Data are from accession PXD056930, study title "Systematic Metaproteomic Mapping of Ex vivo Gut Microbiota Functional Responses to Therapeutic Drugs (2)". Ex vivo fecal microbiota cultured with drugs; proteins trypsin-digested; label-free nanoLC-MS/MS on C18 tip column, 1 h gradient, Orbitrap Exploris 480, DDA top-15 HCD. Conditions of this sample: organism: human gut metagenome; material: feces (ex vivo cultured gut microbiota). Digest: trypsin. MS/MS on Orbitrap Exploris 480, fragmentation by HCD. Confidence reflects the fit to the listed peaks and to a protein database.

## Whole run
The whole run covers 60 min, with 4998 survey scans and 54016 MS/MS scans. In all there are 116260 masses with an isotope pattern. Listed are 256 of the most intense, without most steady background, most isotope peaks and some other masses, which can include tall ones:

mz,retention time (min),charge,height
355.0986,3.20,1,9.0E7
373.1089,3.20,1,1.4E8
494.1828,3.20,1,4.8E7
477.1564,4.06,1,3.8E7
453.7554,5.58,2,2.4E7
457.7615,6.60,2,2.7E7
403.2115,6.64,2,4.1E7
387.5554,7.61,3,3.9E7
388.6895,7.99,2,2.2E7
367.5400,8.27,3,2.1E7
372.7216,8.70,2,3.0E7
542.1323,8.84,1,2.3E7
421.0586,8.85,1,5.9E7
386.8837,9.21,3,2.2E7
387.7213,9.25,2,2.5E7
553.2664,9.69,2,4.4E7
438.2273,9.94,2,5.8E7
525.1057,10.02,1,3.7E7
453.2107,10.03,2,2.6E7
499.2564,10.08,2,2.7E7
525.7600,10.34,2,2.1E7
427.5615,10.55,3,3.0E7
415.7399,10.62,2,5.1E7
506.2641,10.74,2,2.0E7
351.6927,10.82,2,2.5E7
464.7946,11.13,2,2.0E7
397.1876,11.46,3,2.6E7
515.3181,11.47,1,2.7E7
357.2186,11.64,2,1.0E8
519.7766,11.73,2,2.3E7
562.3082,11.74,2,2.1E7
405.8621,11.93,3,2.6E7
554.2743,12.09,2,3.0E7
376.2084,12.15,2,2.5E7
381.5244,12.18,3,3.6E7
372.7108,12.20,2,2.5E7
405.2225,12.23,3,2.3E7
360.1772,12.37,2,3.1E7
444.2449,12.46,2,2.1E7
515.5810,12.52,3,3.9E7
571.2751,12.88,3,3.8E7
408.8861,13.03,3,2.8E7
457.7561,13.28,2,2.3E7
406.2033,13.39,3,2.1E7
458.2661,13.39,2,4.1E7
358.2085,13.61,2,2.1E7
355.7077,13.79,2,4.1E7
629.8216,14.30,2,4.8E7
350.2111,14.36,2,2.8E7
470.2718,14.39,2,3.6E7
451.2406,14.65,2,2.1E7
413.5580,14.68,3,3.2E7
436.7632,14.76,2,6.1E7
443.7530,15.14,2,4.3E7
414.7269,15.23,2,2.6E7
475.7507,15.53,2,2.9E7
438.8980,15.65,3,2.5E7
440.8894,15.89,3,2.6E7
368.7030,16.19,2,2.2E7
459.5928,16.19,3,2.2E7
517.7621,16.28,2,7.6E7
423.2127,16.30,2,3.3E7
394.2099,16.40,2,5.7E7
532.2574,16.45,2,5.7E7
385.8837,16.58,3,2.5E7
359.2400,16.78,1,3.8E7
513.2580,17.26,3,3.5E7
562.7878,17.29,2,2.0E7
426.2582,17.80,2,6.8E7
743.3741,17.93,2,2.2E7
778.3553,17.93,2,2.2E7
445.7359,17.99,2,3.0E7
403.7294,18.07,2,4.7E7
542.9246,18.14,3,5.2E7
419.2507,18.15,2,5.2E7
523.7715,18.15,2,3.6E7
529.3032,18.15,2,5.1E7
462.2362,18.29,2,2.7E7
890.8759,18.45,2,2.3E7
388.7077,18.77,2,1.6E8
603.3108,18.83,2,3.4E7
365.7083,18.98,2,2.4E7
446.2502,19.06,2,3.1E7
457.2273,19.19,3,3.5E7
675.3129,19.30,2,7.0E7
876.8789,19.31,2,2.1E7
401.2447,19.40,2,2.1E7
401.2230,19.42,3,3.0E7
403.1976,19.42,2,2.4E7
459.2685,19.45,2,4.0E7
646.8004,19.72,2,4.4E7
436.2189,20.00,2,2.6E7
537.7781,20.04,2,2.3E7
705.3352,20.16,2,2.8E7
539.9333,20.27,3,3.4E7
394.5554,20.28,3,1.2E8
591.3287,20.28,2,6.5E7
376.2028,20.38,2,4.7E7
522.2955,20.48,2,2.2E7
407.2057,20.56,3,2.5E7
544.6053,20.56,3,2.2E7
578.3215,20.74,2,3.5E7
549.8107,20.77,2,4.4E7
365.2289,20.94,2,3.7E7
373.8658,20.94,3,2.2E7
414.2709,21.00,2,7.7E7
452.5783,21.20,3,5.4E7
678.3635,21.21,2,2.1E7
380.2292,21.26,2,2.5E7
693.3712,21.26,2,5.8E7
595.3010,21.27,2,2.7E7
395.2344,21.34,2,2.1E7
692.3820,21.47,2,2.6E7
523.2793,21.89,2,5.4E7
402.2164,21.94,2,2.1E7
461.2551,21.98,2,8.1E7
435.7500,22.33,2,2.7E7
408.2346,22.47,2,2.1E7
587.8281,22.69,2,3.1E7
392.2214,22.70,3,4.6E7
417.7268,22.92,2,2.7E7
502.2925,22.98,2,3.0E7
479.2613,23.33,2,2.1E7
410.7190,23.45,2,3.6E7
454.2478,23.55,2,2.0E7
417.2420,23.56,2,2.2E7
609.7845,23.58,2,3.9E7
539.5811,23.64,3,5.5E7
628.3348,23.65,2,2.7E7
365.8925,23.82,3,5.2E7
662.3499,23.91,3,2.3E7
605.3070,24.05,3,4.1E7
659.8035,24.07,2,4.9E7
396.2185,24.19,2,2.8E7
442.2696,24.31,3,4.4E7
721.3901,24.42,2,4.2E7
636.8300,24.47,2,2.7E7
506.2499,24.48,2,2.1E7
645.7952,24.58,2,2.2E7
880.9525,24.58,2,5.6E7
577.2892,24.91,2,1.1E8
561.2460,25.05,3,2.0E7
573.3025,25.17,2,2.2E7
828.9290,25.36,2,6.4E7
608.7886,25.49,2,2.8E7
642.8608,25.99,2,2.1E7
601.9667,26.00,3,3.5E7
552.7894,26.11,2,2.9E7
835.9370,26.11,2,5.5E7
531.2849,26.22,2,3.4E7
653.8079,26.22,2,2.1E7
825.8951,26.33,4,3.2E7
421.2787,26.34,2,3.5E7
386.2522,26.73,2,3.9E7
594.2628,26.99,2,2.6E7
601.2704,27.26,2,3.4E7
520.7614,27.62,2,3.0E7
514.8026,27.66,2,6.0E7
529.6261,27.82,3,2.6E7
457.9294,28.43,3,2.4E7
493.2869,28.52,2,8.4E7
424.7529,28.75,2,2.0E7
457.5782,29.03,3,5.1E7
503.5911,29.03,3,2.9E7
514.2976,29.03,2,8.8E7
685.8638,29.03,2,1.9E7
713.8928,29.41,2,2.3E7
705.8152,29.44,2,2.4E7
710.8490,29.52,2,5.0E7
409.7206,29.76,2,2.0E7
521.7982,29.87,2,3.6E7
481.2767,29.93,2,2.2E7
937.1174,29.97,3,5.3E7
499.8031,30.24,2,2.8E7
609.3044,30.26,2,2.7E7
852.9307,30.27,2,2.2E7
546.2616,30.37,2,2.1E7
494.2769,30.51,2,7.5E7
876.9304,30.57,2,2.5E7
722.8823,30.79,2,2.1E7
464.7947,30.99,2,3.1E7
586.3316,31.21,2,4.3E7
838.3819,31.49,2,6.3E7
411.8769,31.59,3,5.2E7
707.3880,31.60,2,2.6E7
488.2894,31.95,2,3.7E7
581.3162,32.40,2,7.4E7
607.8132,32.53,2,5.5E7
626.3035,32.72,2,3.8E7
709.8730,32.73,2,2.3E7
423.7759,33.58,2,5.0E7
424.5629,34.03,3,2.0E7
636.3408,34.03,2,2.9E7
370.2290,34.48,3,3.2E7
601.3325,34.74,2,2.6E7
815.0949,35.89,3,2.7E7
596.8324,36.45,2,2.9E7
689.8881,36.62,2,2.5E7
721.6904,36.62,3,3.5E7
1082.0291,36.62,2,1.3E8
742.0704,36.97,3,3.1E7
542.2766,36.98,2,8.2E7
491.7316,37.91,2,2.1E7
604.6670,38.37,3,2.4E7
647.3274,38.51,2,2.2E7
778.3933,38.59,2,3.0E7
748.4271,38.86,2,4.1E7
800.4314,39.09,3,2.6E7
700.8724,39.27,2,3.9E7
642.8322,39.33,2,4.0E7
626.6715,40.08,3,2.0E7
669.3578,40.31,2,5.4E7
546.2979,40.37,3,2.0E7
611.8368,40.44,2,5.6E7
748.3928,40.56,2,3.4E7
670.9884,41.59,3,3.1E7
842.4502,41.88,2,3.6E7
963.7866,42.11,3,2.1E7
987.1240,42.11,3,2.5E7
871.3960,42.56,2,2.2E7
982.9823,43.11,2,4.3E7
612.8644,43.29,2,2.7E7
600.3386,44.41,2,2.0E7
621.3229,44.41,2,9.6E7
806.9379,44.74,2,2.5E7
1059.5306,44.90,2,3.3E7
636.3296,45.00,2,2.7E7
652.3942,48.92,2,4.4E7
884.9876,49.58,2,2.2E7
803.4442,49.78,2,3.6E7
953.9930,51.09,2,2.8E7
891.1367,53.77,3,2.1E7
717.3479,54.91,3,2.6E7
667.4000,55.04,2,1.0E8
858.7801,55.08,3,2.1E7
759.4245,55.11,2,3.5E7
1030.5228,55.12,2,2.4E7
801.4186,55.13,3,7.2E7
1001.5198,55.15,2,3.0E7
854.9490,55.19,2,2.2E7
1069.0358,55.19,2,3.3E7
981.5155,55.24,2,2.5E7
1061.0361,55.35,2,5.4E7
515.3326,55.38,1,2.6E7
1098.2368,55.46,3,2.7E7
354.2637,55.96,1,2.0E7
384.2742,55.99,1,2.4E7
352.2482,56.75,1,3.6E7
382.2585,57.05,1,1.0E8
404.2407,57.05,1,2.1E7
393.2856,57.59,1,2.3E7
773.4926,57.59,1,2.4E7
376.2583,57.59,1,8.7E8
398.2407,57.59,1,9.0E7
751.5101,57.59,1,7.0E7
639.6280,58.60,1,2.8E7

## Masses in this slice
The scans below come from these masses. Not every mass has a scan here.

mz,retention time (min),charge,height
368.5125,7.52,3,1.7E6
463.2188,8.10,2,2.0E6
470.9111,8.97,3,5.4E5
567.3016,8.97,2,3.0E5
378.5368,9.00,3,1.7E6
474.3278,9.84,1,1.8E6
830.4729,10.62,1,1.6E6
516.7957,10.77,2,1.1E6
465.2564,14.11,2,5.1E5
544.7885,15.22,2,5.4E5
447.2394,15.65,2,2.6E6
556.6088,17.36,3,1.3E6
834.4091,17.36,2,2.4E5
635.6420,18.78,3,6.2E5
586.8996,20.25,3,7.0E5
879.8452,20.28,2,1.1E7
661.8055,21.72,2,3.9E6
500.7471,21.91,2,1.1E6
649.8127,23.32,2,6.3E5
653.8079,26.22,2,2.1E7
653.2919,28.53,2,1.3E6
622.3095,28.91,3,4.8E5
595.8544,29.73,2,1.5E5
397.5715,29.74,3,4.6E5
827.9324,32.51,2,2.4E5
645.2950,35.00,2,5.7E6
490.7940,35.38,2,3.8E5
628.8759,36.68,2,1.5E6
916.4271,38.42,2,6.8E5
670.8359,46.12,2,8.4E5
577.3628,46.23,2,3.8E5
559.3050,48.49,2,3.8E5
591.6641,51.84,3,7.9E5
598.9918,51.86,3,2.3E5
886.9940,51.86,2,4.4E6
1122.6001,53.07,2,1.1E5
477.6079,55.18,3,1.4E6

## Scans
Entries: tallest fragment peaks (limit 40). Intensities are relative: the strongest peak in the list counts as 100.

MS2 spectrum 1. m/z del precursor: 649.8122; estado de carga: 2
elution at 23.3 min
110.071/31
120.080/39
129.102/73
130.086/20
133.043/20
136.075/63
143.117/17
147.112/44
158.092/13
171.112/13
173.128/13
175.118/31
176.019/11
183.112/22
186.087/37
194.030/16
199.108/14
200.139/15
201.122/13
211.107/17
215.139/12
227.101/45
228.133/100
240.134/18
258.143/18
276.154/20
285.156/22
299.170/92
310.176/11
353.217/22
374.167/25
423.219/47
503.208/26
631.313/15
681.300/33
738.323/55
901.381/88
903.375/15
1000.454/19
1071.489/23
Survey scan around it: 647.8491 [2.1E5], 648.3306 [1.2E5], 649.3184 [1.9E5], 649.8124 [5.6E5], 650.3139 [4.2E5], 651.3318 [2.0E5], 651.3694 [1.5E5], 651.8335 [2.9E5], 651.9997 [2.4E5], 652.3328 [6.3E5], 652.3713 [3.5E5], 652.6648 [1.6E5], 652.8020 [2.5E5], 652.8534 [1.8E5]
Candidates:
- INAVYGPC[Carbamidomethyl]NYK, very strong
Identified fragments: 129.102: y1-H2O+, 130.086: y1-NH3+, 133.043: imm(C(cam)), 136.075: imm(Y), 143.117: internal AV-CO, 147.112: y1+, 158.092: internal NA-CO, 171.112: internal AV, 186.087: internal NA, 200.139: a2+, 211.107: b2-NH3+, 228.133: b2+, 285.156: internal NAV, 299.170: b3+, 310.176: y2+, 681.300: y5+, 738.323: y6+, 901.381: y7+, 1000.454: y8+, 1071.489: y9+

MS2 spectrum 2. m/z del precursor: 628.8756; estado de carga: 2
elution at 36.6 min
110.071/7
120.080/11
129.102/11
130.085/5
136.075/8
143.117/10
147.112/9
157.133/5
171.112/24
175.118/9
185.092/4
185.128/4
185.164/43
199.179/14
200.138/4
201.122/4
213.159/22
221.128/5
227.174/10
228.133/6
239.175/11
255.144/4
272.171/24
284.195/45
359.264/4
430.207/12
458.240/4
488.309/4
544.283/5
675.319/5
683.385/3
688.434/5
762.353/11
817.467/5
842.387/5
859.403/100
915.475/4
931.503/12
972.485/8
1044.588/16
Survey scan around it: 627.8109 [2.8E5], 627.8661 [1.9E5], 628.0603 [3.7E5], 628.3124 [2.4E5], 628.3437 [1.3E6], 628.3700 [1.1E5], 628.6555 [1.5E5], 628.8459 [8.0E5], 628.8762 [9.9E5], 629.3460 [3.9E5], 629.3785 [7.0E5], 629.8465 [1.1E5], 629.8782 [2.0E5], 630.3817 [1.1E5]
Candidates:
- VILNESIELVK, very strong
Identified fragments: 129.102: y1-H2O+, 130.085: y1-NH3+, 147.112: y1+, 185.164: a2+, 213.159: b2+, 359.264: y3+, 488.309: y4+, 817.467: y7+, 931.503: y8+, 1044.588: y9+

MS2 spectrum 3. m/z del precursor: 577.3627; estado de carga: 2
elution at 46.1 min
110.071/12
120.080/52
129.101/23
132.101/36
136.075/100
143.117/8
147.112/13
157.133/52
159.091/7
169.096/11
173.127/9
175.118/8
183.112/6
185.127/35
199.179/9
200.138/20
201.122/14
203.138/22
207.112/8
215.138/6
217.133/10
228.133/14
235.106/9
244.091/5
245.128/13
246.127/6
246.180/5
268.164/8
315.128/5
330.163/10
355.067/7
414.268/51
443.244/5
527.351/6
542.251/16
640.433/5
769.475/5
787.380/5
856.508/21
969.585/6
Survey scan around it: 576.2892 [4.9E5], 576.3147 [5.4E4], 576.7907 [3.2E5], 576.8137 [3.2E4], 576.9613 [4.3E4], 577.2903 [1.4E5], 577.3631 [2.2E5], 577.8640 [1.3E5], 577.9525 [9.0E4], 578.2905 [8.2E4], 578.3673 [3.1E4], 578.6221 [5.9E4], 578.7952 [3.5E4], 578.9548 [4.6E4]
Candidates:
- AILSEILPKGL, very strong
Identified fragments: 132.101: y1+, 157.133: a2+, 185.127: b2+, 330.163: internal LSE, 414.268: y4+, 443.244: internal ILSE, 527.351: y5+, 640.433: y6+, 769.475: y7+, 856.508: y8+, 969.585: y9+

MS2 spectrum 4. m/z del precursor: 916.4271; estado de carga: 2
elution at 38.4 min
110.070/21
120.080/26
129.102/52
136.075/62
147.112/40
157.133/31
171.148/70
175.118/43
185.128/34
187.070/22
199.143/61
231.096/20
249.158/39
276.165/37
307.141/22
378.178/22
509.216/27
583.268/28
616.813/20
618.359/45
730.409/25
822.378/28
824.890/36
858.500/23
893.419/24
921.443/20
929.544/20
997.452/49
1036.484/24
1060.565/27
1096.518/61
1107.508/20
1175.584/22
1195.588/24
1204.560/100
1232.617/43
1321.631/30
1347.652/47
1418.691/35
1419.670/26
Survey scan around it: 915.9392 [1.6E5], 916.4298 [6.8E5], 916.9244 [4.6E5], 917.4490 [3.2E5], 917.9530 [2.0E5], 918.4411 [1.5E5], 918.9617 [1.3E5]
Candidates:
- GYTEDAVVSSDFLGDTR, moderate
Identified fragments: 120.080: imm(F), 136.075: imm(Y), 175.118: y1+, 276.165: y2+, 997.452: y9+, 1096.518: y10+, 1195.588: y11+

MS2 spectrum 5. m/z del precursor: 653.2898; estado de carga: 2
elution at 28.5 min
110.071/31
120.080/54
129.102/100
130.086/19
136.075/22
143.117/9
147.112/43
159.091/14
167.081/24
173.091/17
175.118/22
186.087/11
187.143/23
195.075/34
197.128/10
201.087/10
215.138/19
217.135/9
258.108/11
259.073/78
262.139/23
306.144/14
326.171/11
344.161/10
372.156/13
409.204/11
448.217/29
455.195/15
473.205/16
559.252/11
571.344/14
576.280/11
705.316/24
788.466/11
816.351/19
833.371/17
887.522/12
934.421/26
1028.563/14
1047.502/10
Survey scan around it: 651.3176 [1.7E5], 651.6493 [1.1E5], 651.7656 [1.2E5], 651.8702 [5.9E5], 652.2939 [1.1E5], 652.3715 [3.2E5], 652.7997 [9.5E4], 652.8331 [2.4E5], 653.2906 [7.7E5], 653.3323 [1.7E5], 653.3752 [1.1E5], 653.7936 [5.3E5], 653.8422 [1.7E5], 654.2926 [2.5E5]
Candidates:
- [Gln->pyro-Glu]-QM[Oxidation]LTQEQWDK, very strong
Identified fragments: 129.102: y1-H2O+, 130.086: y1-NH3+, 147.112: y1+, 159.091: imm(W), 187.143: internal LT-CO, 195.075: b2-CH4SO+, 197.128: internal LT-H2O, 215.138: internal LT, 258.108: internal QE, 259.073: b2+, 262.139: y2+, 344.161: a3+, 372.156: b3+, 409.204: b4-CH4SO+, 448.217: y3+, 455.195: b4-H2O+, 473.205: b4+, 559.252: y4-NH3+, 576.280: y4+, 705.316: y5+, 816.351: y6-NH3+, 833.371: y6+, 934.421: y7+, 1047.502: y8+

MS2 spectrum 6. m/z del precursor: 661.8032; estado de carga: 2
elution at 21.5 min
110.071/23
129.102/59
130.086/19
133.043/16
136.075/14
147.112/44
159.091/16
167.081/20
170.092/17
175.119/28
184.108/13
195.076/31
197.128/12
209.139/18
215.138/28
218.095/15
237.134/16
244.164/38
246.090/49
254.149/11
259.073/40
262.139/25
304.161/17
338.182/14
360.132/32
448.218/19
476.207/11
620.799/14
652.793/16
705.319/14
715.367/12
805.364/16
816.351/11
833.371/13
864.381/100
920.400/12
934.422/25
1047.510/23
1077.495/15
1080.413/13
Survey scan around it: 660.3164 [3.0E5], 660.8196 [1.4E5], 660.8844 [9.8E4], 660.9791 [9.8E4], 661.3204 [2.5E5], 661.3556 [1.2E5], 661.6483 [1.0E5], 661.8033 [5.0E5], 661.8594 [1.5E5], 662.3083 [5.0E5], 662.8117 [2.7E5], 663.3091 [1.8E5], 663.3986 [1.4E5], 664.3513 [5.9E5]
Compared with scan 5, the neutral mass is about 17.03 Da heavier. Recurring here: scan 5's y1+, y2+, y3+, y5+, y6+, y7+ and y8+.
Candidates:
- QM[Oxidation]LTQEQWDK, very strong
Identified fragments: 129.102: y1-H2O+, 130.086: y1-NH3+, 147.112: y1+, 159.091: imm(W), 259.073: b2-NH3+, 262.139: y2+, 448.218: y3+, 652.793: precursor-H2O++, 705.319: y5+, 816.351: y6-NH3+, 833.371: y6+, 934.422: y7+, 1047.510: y8+

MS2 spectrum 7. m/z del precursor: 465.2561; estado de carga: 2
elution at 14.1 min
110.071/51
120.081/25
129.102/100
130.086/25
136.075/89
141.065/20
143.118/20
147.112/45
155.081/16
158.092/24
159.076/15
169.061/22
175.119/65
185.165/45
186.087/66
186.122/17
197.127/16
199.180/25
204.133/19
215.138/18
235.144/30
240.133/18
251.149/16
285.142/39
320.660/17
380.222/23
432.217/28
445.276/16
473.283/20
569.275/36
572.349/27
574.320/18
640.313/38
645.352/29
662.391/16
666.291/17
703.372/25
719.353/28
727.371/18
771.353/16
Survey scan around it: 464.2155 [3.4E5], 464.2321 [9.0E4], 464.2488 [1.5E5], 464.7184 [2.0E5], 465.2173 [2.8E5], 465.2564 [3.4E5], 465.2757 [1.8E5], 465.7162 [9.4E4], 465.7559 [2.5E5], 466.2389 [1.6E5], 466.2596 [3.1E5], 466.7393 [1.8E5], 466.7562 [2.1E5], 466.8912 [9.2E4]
Candidates:
- ANVAELQGK, very strong
Identified fragments: 129.102: y1-H2O+, 130.086: y1-NH3+, 147.112: y1+, 158.092: a2+, 169.061: b2-NH3+, 186.087: b2+, 186.122: y2-H2O+, 204.133: y2+, 445.276: y4+, 574.320: y5+, 645.352: y6+

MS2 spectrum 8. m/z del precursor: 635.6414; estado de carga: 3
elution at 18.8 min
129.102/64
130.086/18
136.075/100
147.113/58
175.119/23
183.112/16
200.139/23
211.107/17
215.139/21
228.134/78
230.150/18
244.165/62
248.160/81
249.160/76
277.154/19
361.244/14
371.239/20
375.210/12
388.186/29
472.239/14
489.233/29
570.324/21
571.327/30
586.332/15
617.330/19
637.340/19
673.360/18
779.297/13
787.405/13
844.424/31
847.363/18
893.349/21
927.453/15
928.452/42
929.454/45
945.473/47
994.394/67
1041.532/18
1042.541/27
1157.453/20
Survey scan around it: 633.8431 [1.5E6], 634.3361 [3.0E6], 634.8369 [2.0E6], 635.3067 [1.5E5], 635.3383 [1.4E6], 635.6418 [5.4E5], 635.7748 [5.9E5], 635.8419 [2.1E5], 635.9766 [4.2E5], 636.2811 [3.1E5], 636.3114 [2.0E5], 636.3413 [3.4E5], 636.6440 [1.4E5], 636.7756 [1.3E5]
Candidates:
- KEDVQC[Carbamidomethyl]SITGNSTNPVR, very strong
Identified fragments: 175.119: y1+, 230.150: a2+, 371.239: y3+, 472.239: b4+, 586.332: y5+, 673.360: y6+, 787.405: y7+, 844.424: y8+, 847.363: b7+, 927.453: y9-H2O+, 928.452: y9-NH3+, 929.454: y9-NH3+ isotope, 945.473: y9+, 1041.532: y10-NH3+

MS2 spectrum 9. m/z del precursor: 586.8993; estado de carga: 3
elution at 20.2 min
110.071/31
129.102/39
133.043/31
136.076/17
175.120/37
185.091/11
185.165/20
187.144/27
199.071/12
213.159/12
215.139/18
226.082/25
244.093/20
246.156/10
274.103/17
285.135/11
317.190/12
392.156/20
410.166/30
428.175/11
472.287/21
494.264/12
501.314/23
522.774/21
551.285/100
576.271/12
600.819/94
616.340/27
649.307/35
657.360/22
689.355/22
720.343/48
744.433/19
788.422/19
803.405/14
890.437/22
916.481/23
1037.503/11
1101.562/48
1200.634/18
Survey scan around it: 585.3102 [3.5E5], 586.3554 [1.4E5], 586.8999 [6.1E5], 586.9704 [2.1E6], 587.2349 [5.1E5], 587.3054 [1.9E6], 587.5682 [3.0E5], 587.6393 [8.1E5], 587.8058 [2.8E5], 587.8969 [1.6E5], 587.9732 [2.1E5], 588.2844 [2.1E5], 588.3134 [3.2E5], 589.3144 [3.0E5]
Candidates:
- C[Carbamidomethyl]VEC[Carbamidomethyl]GC[Carbamidomethyl]C[Carbamidomethyl]IAGC[Carbamidomethyl]GTVR, weak
Identified fragments: 133.043: a1+, 175.120: y1+, 649.307: y6+, 720.343: y7+
Probable second peptide in the scan: ENTTIVGGAGDKDAIAAR/3 at m/z 586.97, with 244.093: b2+, 246.156: y2+, 317.190: y3+, 501.314: y5+, 616.340: y6+, 744.433: y7+, 916.481: y9+, 1101.562: y12+, 1200.634: y13+

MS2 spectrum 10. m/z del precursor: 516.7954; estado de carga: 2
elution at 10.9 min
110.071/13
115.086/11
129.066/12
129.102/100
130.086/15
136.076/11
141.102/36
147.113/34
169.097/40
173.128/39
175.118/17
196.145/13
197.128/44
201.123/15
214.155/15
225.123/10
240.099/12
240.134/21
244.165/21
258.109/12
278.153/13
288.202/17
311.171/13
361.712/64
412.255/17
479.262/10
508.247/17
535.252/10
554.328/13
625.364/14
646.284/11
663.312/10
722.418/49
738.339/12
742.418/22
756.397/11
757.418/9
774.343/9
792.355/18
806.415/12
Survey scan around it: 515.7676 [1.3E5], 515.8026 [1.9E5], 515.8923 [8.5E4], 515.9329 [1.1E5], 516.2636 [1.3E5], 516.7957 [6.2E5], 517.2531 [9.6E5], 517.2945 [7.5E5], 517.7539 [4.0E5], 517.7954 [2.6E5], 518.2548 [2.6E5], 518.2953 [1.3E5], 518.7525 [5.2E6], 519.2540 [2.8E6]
Candidates:
- PAAAPAAAPAPK, moderate
- AAPAPAAAPAPK, very weak
The evidence is split between these peptides.
Identified fragments, taking the likeliest candidate: 129.102: y1-H2O+, 130.086: y1-NH3+, 141.102: a2+, 147.113: y1+, 169.097: b2+, 240.134: b3+, 244.165: y2+, 311.171: b4+, 361.712: y8++, 412.255: y4+, 479.262: b6+, 554.328: y6+, 625.364: y7+, 722.418: y8+

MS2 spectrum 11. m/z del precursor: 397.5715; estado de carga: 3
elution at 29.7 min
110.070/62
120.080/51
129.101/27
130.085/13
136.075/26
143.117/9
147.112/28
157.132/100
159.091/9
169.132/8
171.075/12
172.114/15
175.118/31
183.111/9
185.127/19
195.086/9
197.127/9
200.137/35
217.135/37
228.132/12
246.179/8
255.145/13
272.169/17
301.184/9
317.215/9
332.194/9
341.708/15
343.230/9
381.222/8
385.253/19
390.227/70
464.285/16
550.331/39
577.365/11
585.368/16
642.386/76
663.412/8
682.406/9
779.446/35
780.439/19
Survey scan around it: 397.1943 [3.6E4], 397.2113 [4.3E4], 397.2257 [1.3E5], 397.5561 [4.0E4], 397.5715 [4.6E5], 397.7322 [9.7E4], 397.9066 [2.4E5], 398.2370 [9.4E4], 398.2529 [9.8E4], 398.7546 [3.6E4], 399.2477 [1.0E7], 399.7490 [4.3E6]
Candidates:
- AINIHGSLLPR, very strong
Identified fragments: 110.070: imm(H), 157.132: a2+, 175.118: y1+, 185.127: b2+, 195.086: internal HG, 200.137: internal IN-CO, 228.132: internal IN, 255.145: y2-NH3+, 272.169: y2+, 381.222: y7-H2O++, 385.253: y3+, 390.227: y7++, 585.368: y5+, 642.386: y6+, 779.446: y7+

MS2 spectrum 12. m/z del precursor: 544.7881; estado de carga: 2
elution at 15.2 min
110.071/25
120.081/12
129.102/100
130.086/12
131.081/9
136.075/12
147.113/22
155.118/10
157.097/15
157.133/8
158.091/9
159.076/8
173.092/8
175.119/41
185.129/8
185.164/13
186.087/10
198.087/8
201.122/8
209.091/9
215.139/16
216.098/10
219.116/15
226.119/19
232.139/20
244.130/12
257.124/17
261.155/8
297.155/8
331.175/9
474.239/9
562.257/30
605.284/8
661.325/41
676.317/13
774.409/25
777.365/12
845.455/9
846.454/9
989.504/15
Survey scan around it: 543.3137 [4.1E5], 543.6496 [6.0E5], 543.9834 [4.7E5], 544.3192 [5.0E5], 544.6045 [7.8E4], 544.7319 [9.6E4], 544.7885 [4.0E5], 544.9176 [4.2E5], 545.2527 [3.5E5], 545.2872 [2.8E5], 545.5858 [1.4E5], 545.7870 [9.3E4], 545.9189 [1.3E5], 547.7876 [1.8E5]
Candidates:
- VGSALVTNDGR, very strong
Identified fragments: 129.102: a2+, 131.081: internal SA-CO, 157.097: b2+, 157.133: internal AL-CO, 158.091: y1-NH3+, 159.076: internal SA, 175.119: y1+, 185.129: internal AL, 198.087: internal TN-H2O, 201.122: internal VT, 216.098: internal TN, 226.119: b3-H2O+, 232.139: y2+, 244.130: b3+, 297.155: b4-H2O+, 562.257: y5+, 661.325: y6+, 774.409: y7+, 845.455: y8+, 846.454: y8+ isotope, 989.504: y10+

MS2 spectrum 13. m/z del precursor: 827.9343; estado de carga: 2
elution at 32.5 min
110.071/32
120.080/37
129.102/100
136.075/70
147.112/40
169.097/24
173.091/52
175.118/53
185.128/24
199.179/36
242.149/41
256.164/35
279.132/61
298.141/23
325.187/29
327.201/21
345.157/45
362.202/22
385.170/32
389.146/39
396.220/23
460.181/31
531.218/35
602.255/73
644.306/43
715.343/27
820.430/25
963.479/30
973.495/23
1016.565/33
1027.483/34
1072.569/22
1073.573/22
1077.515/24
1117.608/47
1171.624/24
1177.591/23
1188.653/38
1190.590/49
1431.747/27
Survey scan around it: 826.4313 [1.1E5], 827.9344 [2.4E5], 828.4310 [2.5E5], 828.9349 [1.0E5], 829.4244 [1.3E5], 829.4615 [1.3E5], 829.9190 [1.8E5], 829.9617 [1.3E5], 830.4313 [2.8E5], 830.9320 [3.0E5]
Candidates:
- TAIQTIGNM[Oxidation]SFINTK, weak
Identified fragments: 120.080: imm(F), 129.102: y1-H2O+, 147.112: y1+, 173.091: b2+, 362.202: y3+, 396.220: b4-H2O+, 1027.483: y9+

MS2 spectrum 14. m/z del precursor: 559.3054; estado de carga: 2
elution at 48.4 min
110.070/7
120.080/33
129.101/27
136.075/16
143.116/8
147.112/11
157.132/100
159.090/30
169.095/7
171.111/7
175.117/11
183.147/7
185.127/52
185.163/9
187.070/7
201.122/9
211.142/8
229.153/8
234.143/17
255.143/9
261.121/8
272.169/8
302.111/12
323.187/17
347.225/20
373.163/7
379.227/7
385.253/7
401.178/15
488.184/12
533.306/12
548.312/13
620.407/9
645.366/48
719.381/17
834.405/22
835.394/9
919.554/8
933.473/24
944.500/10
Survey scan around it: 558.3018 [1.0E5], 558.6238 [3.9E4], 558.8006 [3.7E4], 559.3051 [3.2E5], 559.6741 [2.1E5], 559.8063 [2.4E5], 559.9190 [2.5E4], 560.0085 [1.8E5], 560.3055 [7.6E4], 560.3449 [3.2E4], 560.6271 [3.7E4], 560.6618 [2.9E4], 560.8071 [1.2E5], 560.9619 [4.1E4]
Candidates:
- ALVDWWLSK, very strong
Identified fragments: 129.101: y1-H2O+, 147.112: y1+, 157.132: a2+, 159.090: imm(W), 185.127: b2+, 201.122: internal LS, 234.143: y2+, 302.111: internal DW, 347.225: y3+, 373.163: internal WW, 401.178: internal VDW, 533.306: y4+, 719.381: y5+, 834.405: y6+, 933.473: y7+
Probable second peptide in the scan: KLPAPLIGELPYLPR/3 at m/z 559.67, with 175.117: y1+, 272.169: y2+, 385.253: y3+, 548.312: y4+, 620.407: b6+, 645.366: y5+, 919.554: b9+

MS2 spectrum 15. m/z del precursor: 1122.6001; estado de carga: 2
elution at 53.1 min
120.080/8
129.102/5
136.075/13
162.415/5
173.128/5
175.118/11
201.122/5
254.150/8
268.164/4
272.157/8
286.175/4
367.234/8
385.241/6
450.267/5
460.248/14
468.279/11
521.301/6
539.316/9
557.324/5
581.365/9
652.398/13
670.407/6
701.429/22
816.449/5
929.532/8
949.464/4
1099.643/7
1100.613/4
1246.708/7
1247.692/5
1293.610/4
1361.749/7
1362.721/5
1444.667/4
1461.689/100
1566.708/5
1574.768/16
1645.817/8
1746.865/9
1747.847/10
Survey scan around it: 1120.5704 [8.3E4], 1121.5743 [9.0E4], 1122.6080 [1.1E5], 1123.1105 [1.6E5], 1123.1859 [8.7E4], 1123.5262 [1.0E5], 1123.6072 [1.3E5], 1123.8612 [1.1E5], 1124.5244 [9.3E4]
Candidates:
- LASILTALPATNEVQFDLGDR, very strong
Identified fragments: 120.080: imm(F), 173.128: internal SI-CO, 175.118: y1+, 201.122: internal SI, 254.150: b3-H2O+, 268.164: internal LTA-H2O, 272.157: b3+, 286.175: internal LTA, 367.234: b4-H2O+, 385.241: b4+, 460.248: y4+, 581.365: b6-H2O+, 652.398: b7-H2O+, 670.407: b7+, 949.464: y8+, 1293.610: y11+, 1444.667: y13-NH3+, 1461.689: y13+, 1574.768: y14+, 1645.817: y15+, 1746.865: y16+

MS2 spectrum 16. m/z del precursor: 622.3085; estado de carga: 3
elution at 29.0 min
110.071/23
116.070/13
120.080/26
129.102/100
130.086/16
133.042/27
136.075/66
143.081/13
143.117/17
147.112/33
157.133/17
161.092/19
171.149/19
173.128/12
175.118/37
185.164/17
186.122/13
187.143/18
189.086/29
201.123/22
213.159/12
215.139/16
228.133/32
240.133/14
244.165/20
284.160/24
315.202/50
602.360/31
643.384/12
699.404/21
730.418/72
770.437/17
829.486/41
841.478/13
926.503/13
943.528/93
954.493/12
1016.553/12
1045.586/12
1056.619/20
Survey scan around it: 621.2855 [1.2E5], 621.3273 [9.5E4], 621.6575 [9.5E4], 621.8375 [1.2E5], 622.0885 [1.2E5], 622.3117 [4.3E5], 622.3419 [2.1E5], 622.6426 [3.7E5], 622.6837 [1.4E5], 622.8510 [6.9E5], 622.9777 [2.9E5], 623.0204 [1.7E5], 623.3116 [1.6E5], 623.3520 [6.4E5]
Candidates:
- TDKYENLC[Carbamidomethyl]AAGVIDPAK, strong
Identified fragments: 129.102: y1-H2O+, 130.086: y1-NH3+, 133.042: imm(C(cam)), 136.075: imm(Y), 147.112: y1+, 189.086: a2+, 201.123: y2-NH3+, 228.133: internal AGV, 315.202: y3+, 699.404: y7+, 770.437: y8+, 841.478: y9+

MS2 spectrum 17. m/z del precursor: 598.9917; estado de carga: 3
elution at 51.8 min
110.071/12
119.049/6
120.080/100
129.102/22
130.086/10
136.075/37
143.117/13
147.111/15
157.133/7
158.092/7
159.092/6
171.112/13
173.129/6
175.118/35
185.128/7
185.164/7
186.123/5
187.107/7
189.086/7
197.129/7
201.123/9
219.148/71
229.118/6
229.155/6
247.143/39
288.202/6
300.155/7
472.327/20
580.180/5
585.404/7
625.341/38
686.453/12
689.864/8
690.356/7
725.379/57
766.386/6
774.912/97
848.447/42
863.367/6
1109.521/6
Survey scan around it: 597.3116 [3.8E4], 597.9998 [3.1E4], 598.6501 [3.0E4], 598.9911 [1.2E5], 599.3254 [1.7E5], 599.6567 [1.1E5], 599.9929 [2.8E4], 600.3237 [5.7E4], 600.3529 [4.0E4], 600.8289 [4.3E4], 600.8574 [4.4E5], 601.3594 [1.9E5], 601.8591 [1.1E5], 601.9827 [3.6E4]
Candidates:
- VFVAEPTVEDTIAILR and a sodium ion in place of a proton (+21.982 Da), position not fixed by the fragments, strong
Identified fragments: 120.080: imm(F), 143.117: internal VA-CO, 157.133: internal IA-CO, 158.092: y1-NH3+, 171.112: internal VA, 173.129: internal TV-CO, 175.118: y1+, 185.128: internal IA, 201.123: internal TV, 219.148: a2+, 247.143: b2+, 288.202: y2+, 300.155: internal VAE, 472.327: y4+, 585.404: y5+, 625.341: y11++, 686.453: y6+, 689.864: y12++, 725.379: y13++, 774.912: y14++, 848.447: y15++

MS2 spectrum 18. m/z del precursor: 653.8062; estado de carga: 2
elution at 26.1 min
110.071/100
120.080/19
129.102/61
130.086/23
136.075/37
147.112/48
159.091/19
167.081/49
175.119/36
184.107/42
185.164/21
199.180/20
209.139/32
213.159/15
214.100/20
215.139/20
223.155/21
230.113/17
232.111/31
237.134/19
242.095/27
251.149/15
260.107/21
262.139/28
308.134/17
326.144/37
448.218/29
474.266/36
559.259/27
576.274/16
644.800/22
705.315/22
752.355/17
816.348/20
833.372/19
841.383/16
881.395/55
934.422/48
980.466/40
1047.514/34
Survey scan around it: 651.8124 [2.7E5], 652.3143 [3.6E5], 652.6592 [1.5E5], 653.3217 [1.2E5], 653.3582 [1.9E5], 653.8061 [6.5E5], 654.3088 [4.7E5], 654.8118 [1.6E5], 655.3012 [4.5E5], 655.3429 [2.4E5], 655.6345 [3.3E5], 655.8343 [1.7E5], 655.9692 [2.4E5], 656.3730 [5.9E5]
Against scan 6, the neutral mass is about 15.99 Da lighter. Shared peaks include scan 6's y1+, y2+, y3+, y5+, y6+, y7+ and y8+.
Candidates:
- QMLTQEQWDK, very strong
Identified fragments: 129.102: y1-H2O+, 130.086: y1-NH3+, 147.112: y1+, 159.091: imm(W), 232.111: a2+, 242.095: b2-H2O+, 260.107: b2+, 262.139: y2+, 448.218: y3+, 559.259: y4-NH3+, 576.274: y4+, 644.800: precursor-H2O++, 705.315: y5+, 816.348: y6-NH3+, 833.372: y6+, 841.383: b7-H2O+, 934.422: y7+, 1047.514: y8+

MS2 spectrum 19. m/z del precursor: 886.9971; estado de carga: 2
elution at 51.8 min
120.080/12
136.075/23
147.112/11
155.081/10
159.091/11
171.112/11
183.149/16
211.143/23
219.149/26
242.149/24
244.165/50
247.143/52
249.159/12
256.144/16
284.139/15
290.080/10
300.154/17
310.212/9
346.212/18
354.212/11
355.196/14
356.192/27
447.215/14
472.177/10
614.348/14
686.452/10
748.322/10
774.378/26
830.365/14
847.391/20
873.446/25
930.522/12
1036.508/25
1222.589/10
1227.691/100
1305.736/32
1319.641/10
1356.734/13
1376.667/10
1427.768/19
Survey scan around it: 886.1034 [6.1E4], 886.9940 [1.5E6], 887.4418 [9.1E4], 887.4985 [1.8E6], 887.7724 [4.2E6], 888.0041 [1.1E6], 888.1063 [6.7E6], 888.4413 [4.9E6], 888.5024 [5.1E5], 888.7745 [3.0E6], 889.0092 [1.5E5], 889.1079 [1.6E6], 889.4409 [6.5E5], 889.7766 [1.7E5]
Against scan 17, this peptide measures about 21.97 Da lighter. The peaks in common include that scan's b2+ and y6+. Shifted by that mass, divided by the ion's charge: scan 17's y11++ to 614.348.
Candidates:
- VFVAEPTVEDTIAILR, strong
Identified fragments: 120.080: imm(F), 219.149: a2+, 247.143: b2+, 300.154: internal VAE, 346.212: b3+, 614.348: y11++, 686.452: y6+, 930.522: y8+, 1227.691: y11+, 1356.734: y12+, 1427.768: y13+
Probable second peptide in the scan: YINNDQVPLVEGPWYVC[Carbamidomethyl]ELQPK/3 at m/z 887.77, with 147.112: y1+, 244.165: y2+, 748.322: b6+, 774.378: y6+, 847.391: b7+, 873.446: y7+, 1036.508: y8+, 1222.589: y9+, 1319.641: y10+, 1376.667: y11+

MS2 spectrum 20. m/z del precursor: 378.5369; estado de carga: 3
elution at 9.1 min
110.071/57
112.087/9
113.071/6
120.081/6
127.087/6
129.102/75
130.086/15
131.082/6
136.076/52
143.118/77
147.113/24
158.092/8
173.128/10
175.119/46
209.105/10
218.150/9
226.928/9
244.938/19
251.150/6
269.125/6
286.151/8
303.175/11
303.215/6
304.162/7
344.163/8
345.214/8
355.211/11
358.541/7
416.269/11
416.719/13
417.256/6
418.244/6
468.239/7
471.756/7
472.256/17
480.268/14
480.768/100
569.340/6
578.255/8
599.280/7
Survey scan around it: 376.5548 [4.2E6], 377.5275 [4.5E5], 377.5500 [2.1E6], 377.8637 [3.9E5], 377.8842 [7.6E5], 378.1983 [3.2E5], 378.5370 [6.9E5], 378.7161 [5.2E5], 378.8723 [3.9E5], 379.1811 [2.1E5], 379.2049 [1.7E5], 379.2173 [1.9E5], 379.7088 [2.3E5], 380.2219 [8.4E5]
Candidates:
- KDGTYTIHAK, strong
Identified fragments: 110.071: imm(H), 129.102: y1-H2O+, 130.086: y1-NH3+, 136.076: imm(Y), 147.113: y1+, 218.150: y2+, 355.211: y3+, 569.340: y5+

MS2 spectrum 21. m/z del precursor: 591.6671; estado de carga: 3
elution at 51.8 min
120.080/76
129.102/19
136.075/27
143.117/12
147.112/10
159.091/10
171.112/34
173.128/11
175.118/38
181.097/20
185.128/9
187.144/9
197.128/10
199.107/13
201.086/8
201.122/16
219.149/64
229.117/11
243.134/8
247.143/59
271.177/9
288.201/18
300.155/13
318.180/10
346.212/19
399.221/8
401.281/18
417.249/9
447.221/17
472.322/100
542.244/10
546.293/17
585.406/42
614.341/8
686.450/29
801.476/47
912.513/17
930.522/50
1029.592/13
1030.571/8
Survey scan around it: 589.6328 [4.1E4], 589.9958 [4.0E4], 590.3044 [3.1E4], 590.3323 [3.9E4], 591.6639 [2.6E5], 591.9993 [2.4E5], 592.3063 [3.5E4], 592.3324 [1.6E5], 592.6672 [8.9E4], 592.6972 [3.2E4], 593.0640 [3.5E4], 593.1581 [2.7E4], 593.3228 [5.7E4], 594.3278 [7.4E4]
The same neutral mass as scan 19, in a different charge state and at about the same time. Recurring here: that scan's b2+, b3+, y6+, y8+ and y11++.
Candidates:
- VFVAEPTVEDTIAILR, very strong
Identified fragments: 120.080: imm(F), 143.117: internal VA-CO, 171.112: internal VA, 173.128: internal TV-CO, 175.118: y1+, 181.097: internal PT-H2O, 185.128: internal IA, 199.107: internal PT, 201.086: internal AE, 201.122: internal TV, 219.149: a2+, 229.117: internal VE, 247.143: b2+, 271.177: y2-NH3+, 288.201: y2+, 300.155: internal VAE, 318.180: internal FVA, 346.212: b3+, 401.281: y3+, 417.249: b4+, 447.221: internal FVAE, 472.322: y4+, 542.244: internal PTVED, 546.293: b5+, 585.406: y5+, 614.341: y11++, 686.450: y6+, 801.476: y7+, 912.513: y8-H2O+, 930.522: y8+, 1029.592: y9+

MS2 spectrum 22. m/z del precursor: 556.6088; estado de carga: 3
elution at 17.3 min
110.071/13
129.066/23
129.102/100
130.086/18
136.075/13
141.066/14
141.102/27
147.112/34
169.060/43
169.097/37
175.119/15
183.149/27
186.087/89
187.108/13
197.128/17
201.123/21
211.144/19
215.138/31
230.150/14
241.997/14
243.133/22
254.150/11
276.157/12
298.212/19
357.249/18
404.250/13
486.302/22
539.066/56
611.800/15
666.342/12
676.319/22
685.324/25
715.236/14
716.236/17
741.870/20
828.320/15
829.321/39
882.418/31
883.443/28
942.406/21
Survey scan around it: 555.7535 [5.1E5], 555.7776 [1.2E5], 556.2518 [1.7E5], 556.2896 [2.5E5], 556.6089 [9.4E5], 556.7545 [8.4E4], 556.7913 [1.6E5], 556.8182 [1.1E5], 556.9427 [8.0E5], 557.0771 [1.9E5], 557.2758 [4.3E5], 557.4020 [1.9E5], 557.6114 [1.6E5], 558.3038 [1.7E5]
Candidates:
- GQIEETKSEFDKEK, very strong
Identified fragments: 129.102: y1-H2O+, 130.086: y1-NH3+, 147.112: y1+, 169.060: b2-NH3+, 186.087: b2+, 276.157: y2+, 404.250: y3+, 611.800: y10-H2O++, 666.342: y5+, 676.319: y11-H2O++, 685.324: y11++, 741.870: y12++, 882.418: y7+

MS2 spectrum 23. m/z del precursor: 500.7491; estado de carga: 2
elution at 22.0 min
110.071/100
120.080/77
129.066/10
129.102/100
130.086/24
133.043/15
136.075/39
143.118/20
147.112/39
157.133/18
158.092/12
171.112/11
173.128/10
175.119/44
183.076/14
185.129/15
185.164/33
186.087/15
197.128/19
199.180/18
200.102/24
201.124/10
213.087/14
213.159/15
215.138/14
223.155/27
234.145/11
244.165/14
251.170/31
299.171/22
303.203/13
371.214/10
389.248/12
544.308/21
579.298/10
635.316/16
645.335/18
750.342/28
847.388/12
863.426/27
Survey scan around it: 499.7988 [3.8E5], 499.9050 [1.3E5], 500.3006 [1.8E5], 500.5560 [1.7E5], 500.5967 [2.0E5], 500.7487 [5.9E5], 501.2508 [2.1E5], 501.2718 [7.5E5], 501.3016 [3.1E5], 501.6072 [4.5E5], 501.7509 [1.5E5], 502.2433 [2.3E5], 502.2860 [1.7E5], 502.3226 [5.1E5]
Candidates:
- HLDMDLTR, strong
Identified fragments: 110.071: imm(H), 158.092: y1-NH3+, 175.119: y1+, 223.155: a2+, 389.248: y3+, 635.316: y5+, 750.342: y6+, 863.426: y7+

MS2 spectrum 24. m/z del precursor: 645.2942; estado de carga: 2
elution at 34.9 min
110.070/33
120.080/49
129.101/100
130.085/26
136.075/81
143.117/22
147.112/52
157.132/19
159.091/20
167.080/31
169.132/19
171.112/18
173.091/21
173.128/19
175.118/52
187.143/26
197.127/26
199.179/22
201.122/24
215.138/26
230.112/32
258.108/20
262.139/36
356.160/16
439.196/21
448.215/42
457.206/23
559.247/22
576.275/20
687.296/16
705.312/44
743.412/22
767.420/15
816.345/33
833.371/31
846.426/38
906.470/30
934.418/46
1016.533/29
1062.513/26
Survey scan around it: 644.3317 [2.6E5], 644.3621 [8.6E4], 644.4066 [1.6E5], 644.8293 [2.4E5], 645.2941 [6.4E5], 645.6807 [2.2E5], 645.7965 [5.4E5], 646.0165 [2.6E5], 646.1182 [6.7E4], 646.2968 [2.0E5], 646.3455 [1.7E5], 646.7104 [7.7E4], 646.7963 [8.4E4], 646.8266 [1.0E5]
Against scan 5, this peptide measures about 15.99 Da lighter. Recurring here: that scan's y1+, y2+, y3+, y4+, y5+, y6+ and y7+. Moved by the same mass: that scan's b3+ to 356.160, b4+ to 457.206.
Candidates:
- [Gln->pyro-Glu]-QMLTQEQWDK, very strong
Identified fragments: 129.101: y1-H2O+, 130.085: y1-NH3+, 147.112: y1+, 159.091: imm(W), 262.139: y2+, 356.160: b3+, 439.196: b4-H2O+, 448.215: y3+, 457.206: b4+, 559.247: y4-NH3+, 576.275: y4+, 687.296: y5-H2O+, 705.312: y5+, 816.345: y6-NH3+, 833.371: y6+, 934.418: y7+

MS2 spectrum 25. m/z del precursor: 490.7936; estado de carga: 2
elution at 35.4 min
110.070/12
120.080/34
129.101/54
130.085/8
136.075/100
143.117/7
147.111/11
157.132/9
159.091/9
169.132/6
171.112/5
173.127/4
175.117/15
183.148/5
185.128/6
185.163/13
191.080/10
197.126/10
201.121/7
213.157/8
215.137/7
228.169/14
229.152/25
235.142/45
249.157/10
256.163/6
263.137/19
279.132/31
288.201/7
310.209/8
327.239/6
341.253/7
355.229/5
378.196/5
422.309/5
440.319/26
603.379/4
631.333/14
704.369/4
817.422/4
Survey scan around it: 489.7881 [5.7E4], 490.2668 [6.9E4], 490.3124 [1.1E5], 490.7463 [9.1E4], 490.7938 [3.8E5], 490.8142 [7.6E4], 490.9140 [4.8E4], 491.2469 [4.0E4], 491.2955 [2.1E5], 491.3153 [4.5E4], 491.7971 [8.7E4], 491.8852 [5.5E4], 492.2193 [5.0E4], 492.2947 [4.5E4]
Candidates: none found

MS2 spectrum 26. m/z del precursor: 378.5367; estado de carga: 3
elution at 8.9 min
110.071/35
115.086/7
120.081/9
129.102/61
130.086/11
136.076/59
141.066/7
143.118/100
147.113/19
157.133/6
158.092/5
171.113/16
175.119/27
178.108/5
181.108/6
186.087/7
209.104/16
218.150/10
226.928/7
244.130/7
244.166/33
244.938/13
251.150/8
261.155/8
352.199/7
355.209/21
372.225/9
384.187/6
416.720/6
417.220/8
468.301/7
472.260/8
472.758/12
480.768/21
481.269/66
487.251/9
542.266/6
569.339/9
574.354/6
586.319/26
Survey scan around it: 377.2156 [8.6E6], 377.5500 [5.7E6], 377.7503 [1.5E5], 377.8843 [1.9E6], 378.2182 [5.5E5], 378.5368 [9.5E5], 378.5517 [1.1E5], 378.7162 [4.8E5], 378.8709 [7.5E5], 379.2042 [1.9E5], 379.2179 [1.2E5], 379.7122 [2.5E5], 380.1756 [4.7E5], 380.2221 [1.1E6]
The same precursor as scan 20 and at about the same time. Recurring here: that scan's y1+, y2+, y3+ and y5+.
Candidates:
- KDGTYTIHAK, very strong
Identified fragments: 110.071: imm(H), 129.102: y1-H2O+, 130.086: y1-NH3+, 136.076: imm(Y), 147.113: y1+, 178.108: y3++, 218.150: y2+, 244.130: b2+, 352.199: internal TIH, 355.209: y3+, 384.187: b4-H2O+, 569.339: y5+

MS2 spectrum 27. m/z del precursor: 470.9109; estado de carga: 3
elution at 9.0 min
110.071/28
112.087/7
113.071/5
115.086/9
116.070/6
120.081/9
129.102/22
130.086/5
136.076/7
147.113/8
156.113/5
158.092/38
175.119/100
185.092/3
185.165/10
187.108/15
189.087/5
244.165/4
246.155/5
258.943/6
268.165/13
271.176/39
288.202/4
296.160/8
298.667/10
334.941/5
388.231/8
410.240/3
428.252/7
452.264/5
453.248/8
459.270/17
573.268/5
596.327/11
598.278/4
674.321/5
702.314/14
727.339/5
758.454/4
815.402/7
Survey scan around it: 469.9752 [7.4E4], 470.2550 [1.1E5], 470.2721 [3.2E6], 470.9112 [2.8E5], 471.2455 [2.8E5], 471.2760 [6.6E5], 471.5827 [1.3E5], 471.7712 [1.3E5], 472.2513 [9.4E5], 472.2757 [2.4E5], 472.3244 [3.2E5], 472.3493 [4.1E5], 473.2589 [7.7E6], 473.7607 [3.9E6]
Candidates:
- RGTSGNELHAGGVR, very strong
Identified fragments: 110.071: imm(H), 112.087: imm(R-NH3), 158.092: b3++, 175.119: y1+, 189.087: internal TS, 298.667: y6++, 388.231: y4+, 459.270: y5+, 573.268: b6+, 596.327: y6+, 674.321: a7+, 702.314: b7+, 815.402: b8+

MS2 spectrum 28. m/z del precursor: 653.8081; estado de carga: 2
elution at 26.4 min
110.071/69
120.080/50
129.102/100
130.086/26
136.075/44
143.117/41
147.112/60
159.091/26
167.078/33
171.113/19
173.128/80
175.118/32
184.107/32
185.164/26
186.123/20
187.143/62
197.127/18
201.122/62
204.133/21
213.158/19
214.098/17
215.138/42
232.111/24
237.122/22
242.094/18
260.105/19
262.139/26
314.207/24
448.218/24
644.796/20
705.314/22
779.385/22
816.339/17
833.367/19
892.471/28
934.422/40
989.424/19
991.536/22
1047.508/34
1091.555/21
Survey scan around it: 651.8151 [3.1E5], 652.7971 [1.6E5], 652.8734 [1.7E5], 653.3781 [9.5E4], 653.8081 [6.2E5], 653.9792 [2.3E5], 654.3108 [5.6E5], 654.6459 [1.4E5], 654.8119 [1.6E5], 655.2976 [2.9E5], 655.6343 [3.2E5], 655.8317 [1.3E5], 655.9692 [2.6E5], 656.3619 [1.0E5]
The same precursor as scan 18 and at about the same time. Shared peaks include that scan's b2+, y1+, y2+, y3+, y5+, y6+, y7+ and y8+.
Candidates:
- QMLTQEQWDK, very strong
Identified fragments: 129.102: y1-H2O+, 130.086: y1-NH3+, 147.112: y1+, 159.091: imm(W), 232.111: a2+, 242.094: b2-H2O+, 260.105: b2+, 262.139: y2+, 448.218: y3+, 644.796: precursor-H2O++, 705.314: y5+, 816.339: y6-NH3+, 833.367: y6+, 934.422: y7+, 1047.508: y8+

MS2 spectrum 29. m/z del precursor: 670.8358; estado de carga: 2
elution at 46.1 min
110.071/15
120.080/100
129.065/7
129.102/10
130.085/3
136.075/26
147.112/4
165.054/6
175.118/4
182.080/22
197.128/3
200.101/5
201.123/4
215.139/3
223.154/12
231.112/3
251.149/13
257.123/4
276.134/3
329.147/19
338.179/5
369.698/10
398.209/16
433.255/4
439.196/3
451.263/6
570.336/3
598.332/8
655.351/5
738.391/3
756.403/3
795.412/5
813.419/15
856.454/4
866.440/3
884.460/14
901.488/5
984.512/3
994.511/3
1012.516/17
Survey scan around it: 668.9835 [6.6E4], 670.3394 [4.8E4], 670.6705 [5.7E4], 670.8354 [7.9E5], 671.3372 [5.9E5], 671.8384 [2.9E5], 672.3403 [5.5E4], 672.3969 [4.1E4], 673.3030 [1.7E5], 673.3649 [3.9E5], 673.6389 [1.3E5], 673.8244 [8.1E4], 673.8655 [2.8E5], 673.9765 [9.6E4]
Candidates: no reliable match

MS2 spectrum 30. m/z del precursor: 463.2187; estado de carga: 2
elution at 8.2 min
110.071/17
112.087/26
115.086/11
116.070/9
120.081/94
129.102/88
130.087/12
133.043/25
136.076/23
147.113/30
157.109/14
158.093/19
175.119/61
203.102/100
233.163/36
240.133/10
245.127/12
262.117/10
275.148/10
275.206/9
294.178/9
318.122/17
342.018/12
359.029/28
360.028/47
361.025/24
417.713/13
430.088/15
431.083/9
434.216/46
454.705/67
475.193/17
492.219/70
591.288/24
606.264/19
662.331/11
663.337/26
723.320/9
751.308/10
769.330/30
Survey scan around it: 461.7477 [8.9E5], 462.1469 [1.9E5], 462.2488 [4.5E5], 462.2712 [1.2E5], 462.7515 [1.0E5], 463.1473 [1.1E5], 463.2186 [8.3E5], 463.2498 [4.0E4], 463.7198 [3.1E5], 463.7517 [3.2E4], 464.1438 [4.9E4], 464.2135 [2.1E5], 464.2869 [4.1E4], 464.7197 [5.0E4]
Candidates:
- RYGDVC[Carbamidomethyl]R, very strong
Identified fragments: 112.087: imm(R-NH3), 133.043: imm(C(cam)), 136.076: imm(Y), 157.109: y1-H2O+, 158.093: y1-NH3+, 175.119: y1+, 318.122: y2-NH3+, 434.216: y3+, 454.705: precursor-NH3++, 475.193: b4-NH3+, 492.219: b4+, 591.288: b5+, 606.264: y5+, 769.330: y6+

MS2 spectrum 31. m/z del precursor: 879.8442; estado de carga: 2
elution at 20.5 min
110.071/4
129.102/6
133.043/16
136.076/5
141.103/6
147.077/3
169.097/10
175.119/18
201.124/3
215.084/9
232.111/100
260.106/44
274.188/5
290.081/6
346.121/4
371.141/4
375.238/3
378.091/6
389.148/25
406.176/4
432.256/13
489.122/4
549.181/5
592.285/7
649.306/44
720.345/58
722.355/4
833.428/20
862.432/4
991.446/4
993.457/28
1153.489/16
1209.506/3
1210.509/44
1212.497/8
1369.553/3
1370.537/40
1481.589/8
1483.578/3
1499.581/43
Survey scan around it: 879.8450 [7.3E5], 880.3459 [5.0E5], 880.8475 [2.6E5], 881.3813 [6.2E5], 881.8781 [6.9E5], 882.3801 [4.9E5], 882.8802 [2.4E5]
Candidates:
- C[Carbamidomethyl]VEC[Carbamidomethyl]GC[Carbamidomethyl]C[Carbamidomethyl]IAGC[Carbamidomethyl]GTVR, very strong
Identified fragments: 133.043: a1+, 175.119: y1+, 201.124: internal TV, 232.111: a2+, 260.106: b2+, 274.188: y2+, 290.081: internal EC[Carbamidomethyl], 371.141: b3-H2O+, 375.238: y3+, 378.091: internal C[Carbamidomethyl]GC[Carbamidomethyl], 389.148: b3+, 432.256: y4+, 549.181: b4+, 592.285: y5+, 649.306: y6+, 720.345: y7+, 833.428: y8+, 993.457: y9+, 1153.489: y10+, 1210.509: y11+, 1370.537: y12+, 1499.581: y13+

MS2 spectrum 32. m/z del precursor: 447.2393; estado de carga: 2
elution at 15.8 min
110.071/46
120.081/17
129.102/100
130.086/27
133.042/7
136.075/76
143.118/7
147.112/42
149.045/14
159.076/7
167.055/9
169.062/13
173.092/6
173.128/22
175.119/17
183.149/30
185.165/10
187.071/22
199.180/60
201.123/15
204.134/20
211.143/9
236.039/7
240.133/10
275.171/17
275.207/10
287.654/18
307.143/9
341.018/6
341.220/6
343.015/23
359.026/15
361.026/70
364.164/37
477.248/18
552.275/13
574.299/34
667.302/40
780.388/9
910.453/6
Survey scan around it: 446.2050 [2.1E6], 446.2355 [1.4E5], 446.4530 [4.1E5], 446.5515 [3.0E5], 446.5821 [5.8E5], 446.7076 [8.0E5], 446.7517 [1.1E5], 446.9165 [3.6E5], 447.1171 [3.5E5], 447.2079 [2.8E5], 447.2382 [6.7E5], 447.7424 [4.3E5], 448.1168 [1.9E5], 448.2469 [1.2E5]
Candidates:
- LIDGGYAGK, very strong
Identified fragments: 129.102: y1-H2O+, 130.086: y1-NH3+, 136.075: imm(Y), 147.112: y1+, 199.180: a2+, 204.134: y2+, 275.171: y3+, 552.275: y6+, 667.302: y7+, 780.388: y8+

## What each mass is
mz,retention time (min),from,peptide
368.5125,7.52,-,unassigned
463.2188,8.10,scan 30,RYGDVC[Carbamidomethyl]R
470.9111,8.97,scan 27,RGTSGNELHAGGVR
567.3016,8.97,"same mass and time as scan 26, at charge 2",KDGTYTIHAK
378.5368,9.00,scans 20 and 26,KDGTYTIHAK
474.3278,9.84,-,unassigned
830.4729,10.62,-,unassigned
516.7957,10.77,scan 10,PAAAPAAAPAPK (uncertain)
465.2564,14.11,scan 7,ANVAELQGK
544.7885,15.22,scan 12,VGSALVTNDGR
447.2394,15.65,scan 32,LIDGGYAGK
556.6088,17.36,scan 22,GQIEETKSEFDKEK
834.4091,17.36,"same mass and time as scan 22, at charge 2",GQIEETKSEFDKEK
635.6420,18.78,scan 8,KEDVQC[Carbamidomethyl]SITGNSTNPVR
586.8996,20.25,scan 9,C[Carbamidomethyl]VEC[Carbamidomethyl]GC[Carbamidomethyl]C[Carbamidomethyl]IAGC[Carbamidomethyl]GTVR (uncertain)
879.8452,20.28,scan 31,C[Carbamidomethyl]VEC[Carbamidomethyl]GC[Carbamidomethyl]C[Carbamidomethyl]IAGC[Carbamidomethyl]GTVR
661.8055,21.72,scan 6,QM[Oxidation]LTQEQWDK
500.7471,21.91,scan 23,HLDMDLTR
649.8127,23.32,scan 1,INAVYGPC[Carbamidomethyl]NYK
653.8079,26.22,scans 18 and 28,QMLTQEQWDK
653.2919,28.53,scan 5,[Gln->pyro-Glu]-QM[Oxidation]LTQEQWDK
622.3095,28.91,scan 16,TDKYENLC[Carbamidomethyl]AAGVIDPAK
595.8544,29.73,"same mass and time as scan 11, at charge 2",AINIHGSLLPR
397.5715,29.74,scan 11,AINIHGSLLPR
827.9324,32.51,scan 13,TAIQTIGNM[Oxidation]SFINTK (only a guess)
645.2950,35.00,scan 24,[Gln->pyro-Glu]-QMLTQEQWDK
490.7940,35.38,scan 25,unassigned
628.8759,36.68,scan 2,VILNESIELVK
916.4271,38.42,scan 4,GYTEDAVVSSDFLGDTR (uncertain)
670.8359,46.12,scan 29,unassigned
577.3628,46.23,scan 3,AILSEILPKGL
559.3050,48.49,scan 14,ALVDWWLSK
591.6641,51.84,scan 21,VFVAEPTVEDTIAILR
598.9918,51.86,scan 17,VFVAEPTVEDTIAILR + a sodium ion in place of a proton (+21.982 Da) (site open)
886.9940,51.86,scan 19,VFVAEPTVEDTIAILR
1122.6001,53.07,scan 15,LASILTALPATNEVQFDLGDR
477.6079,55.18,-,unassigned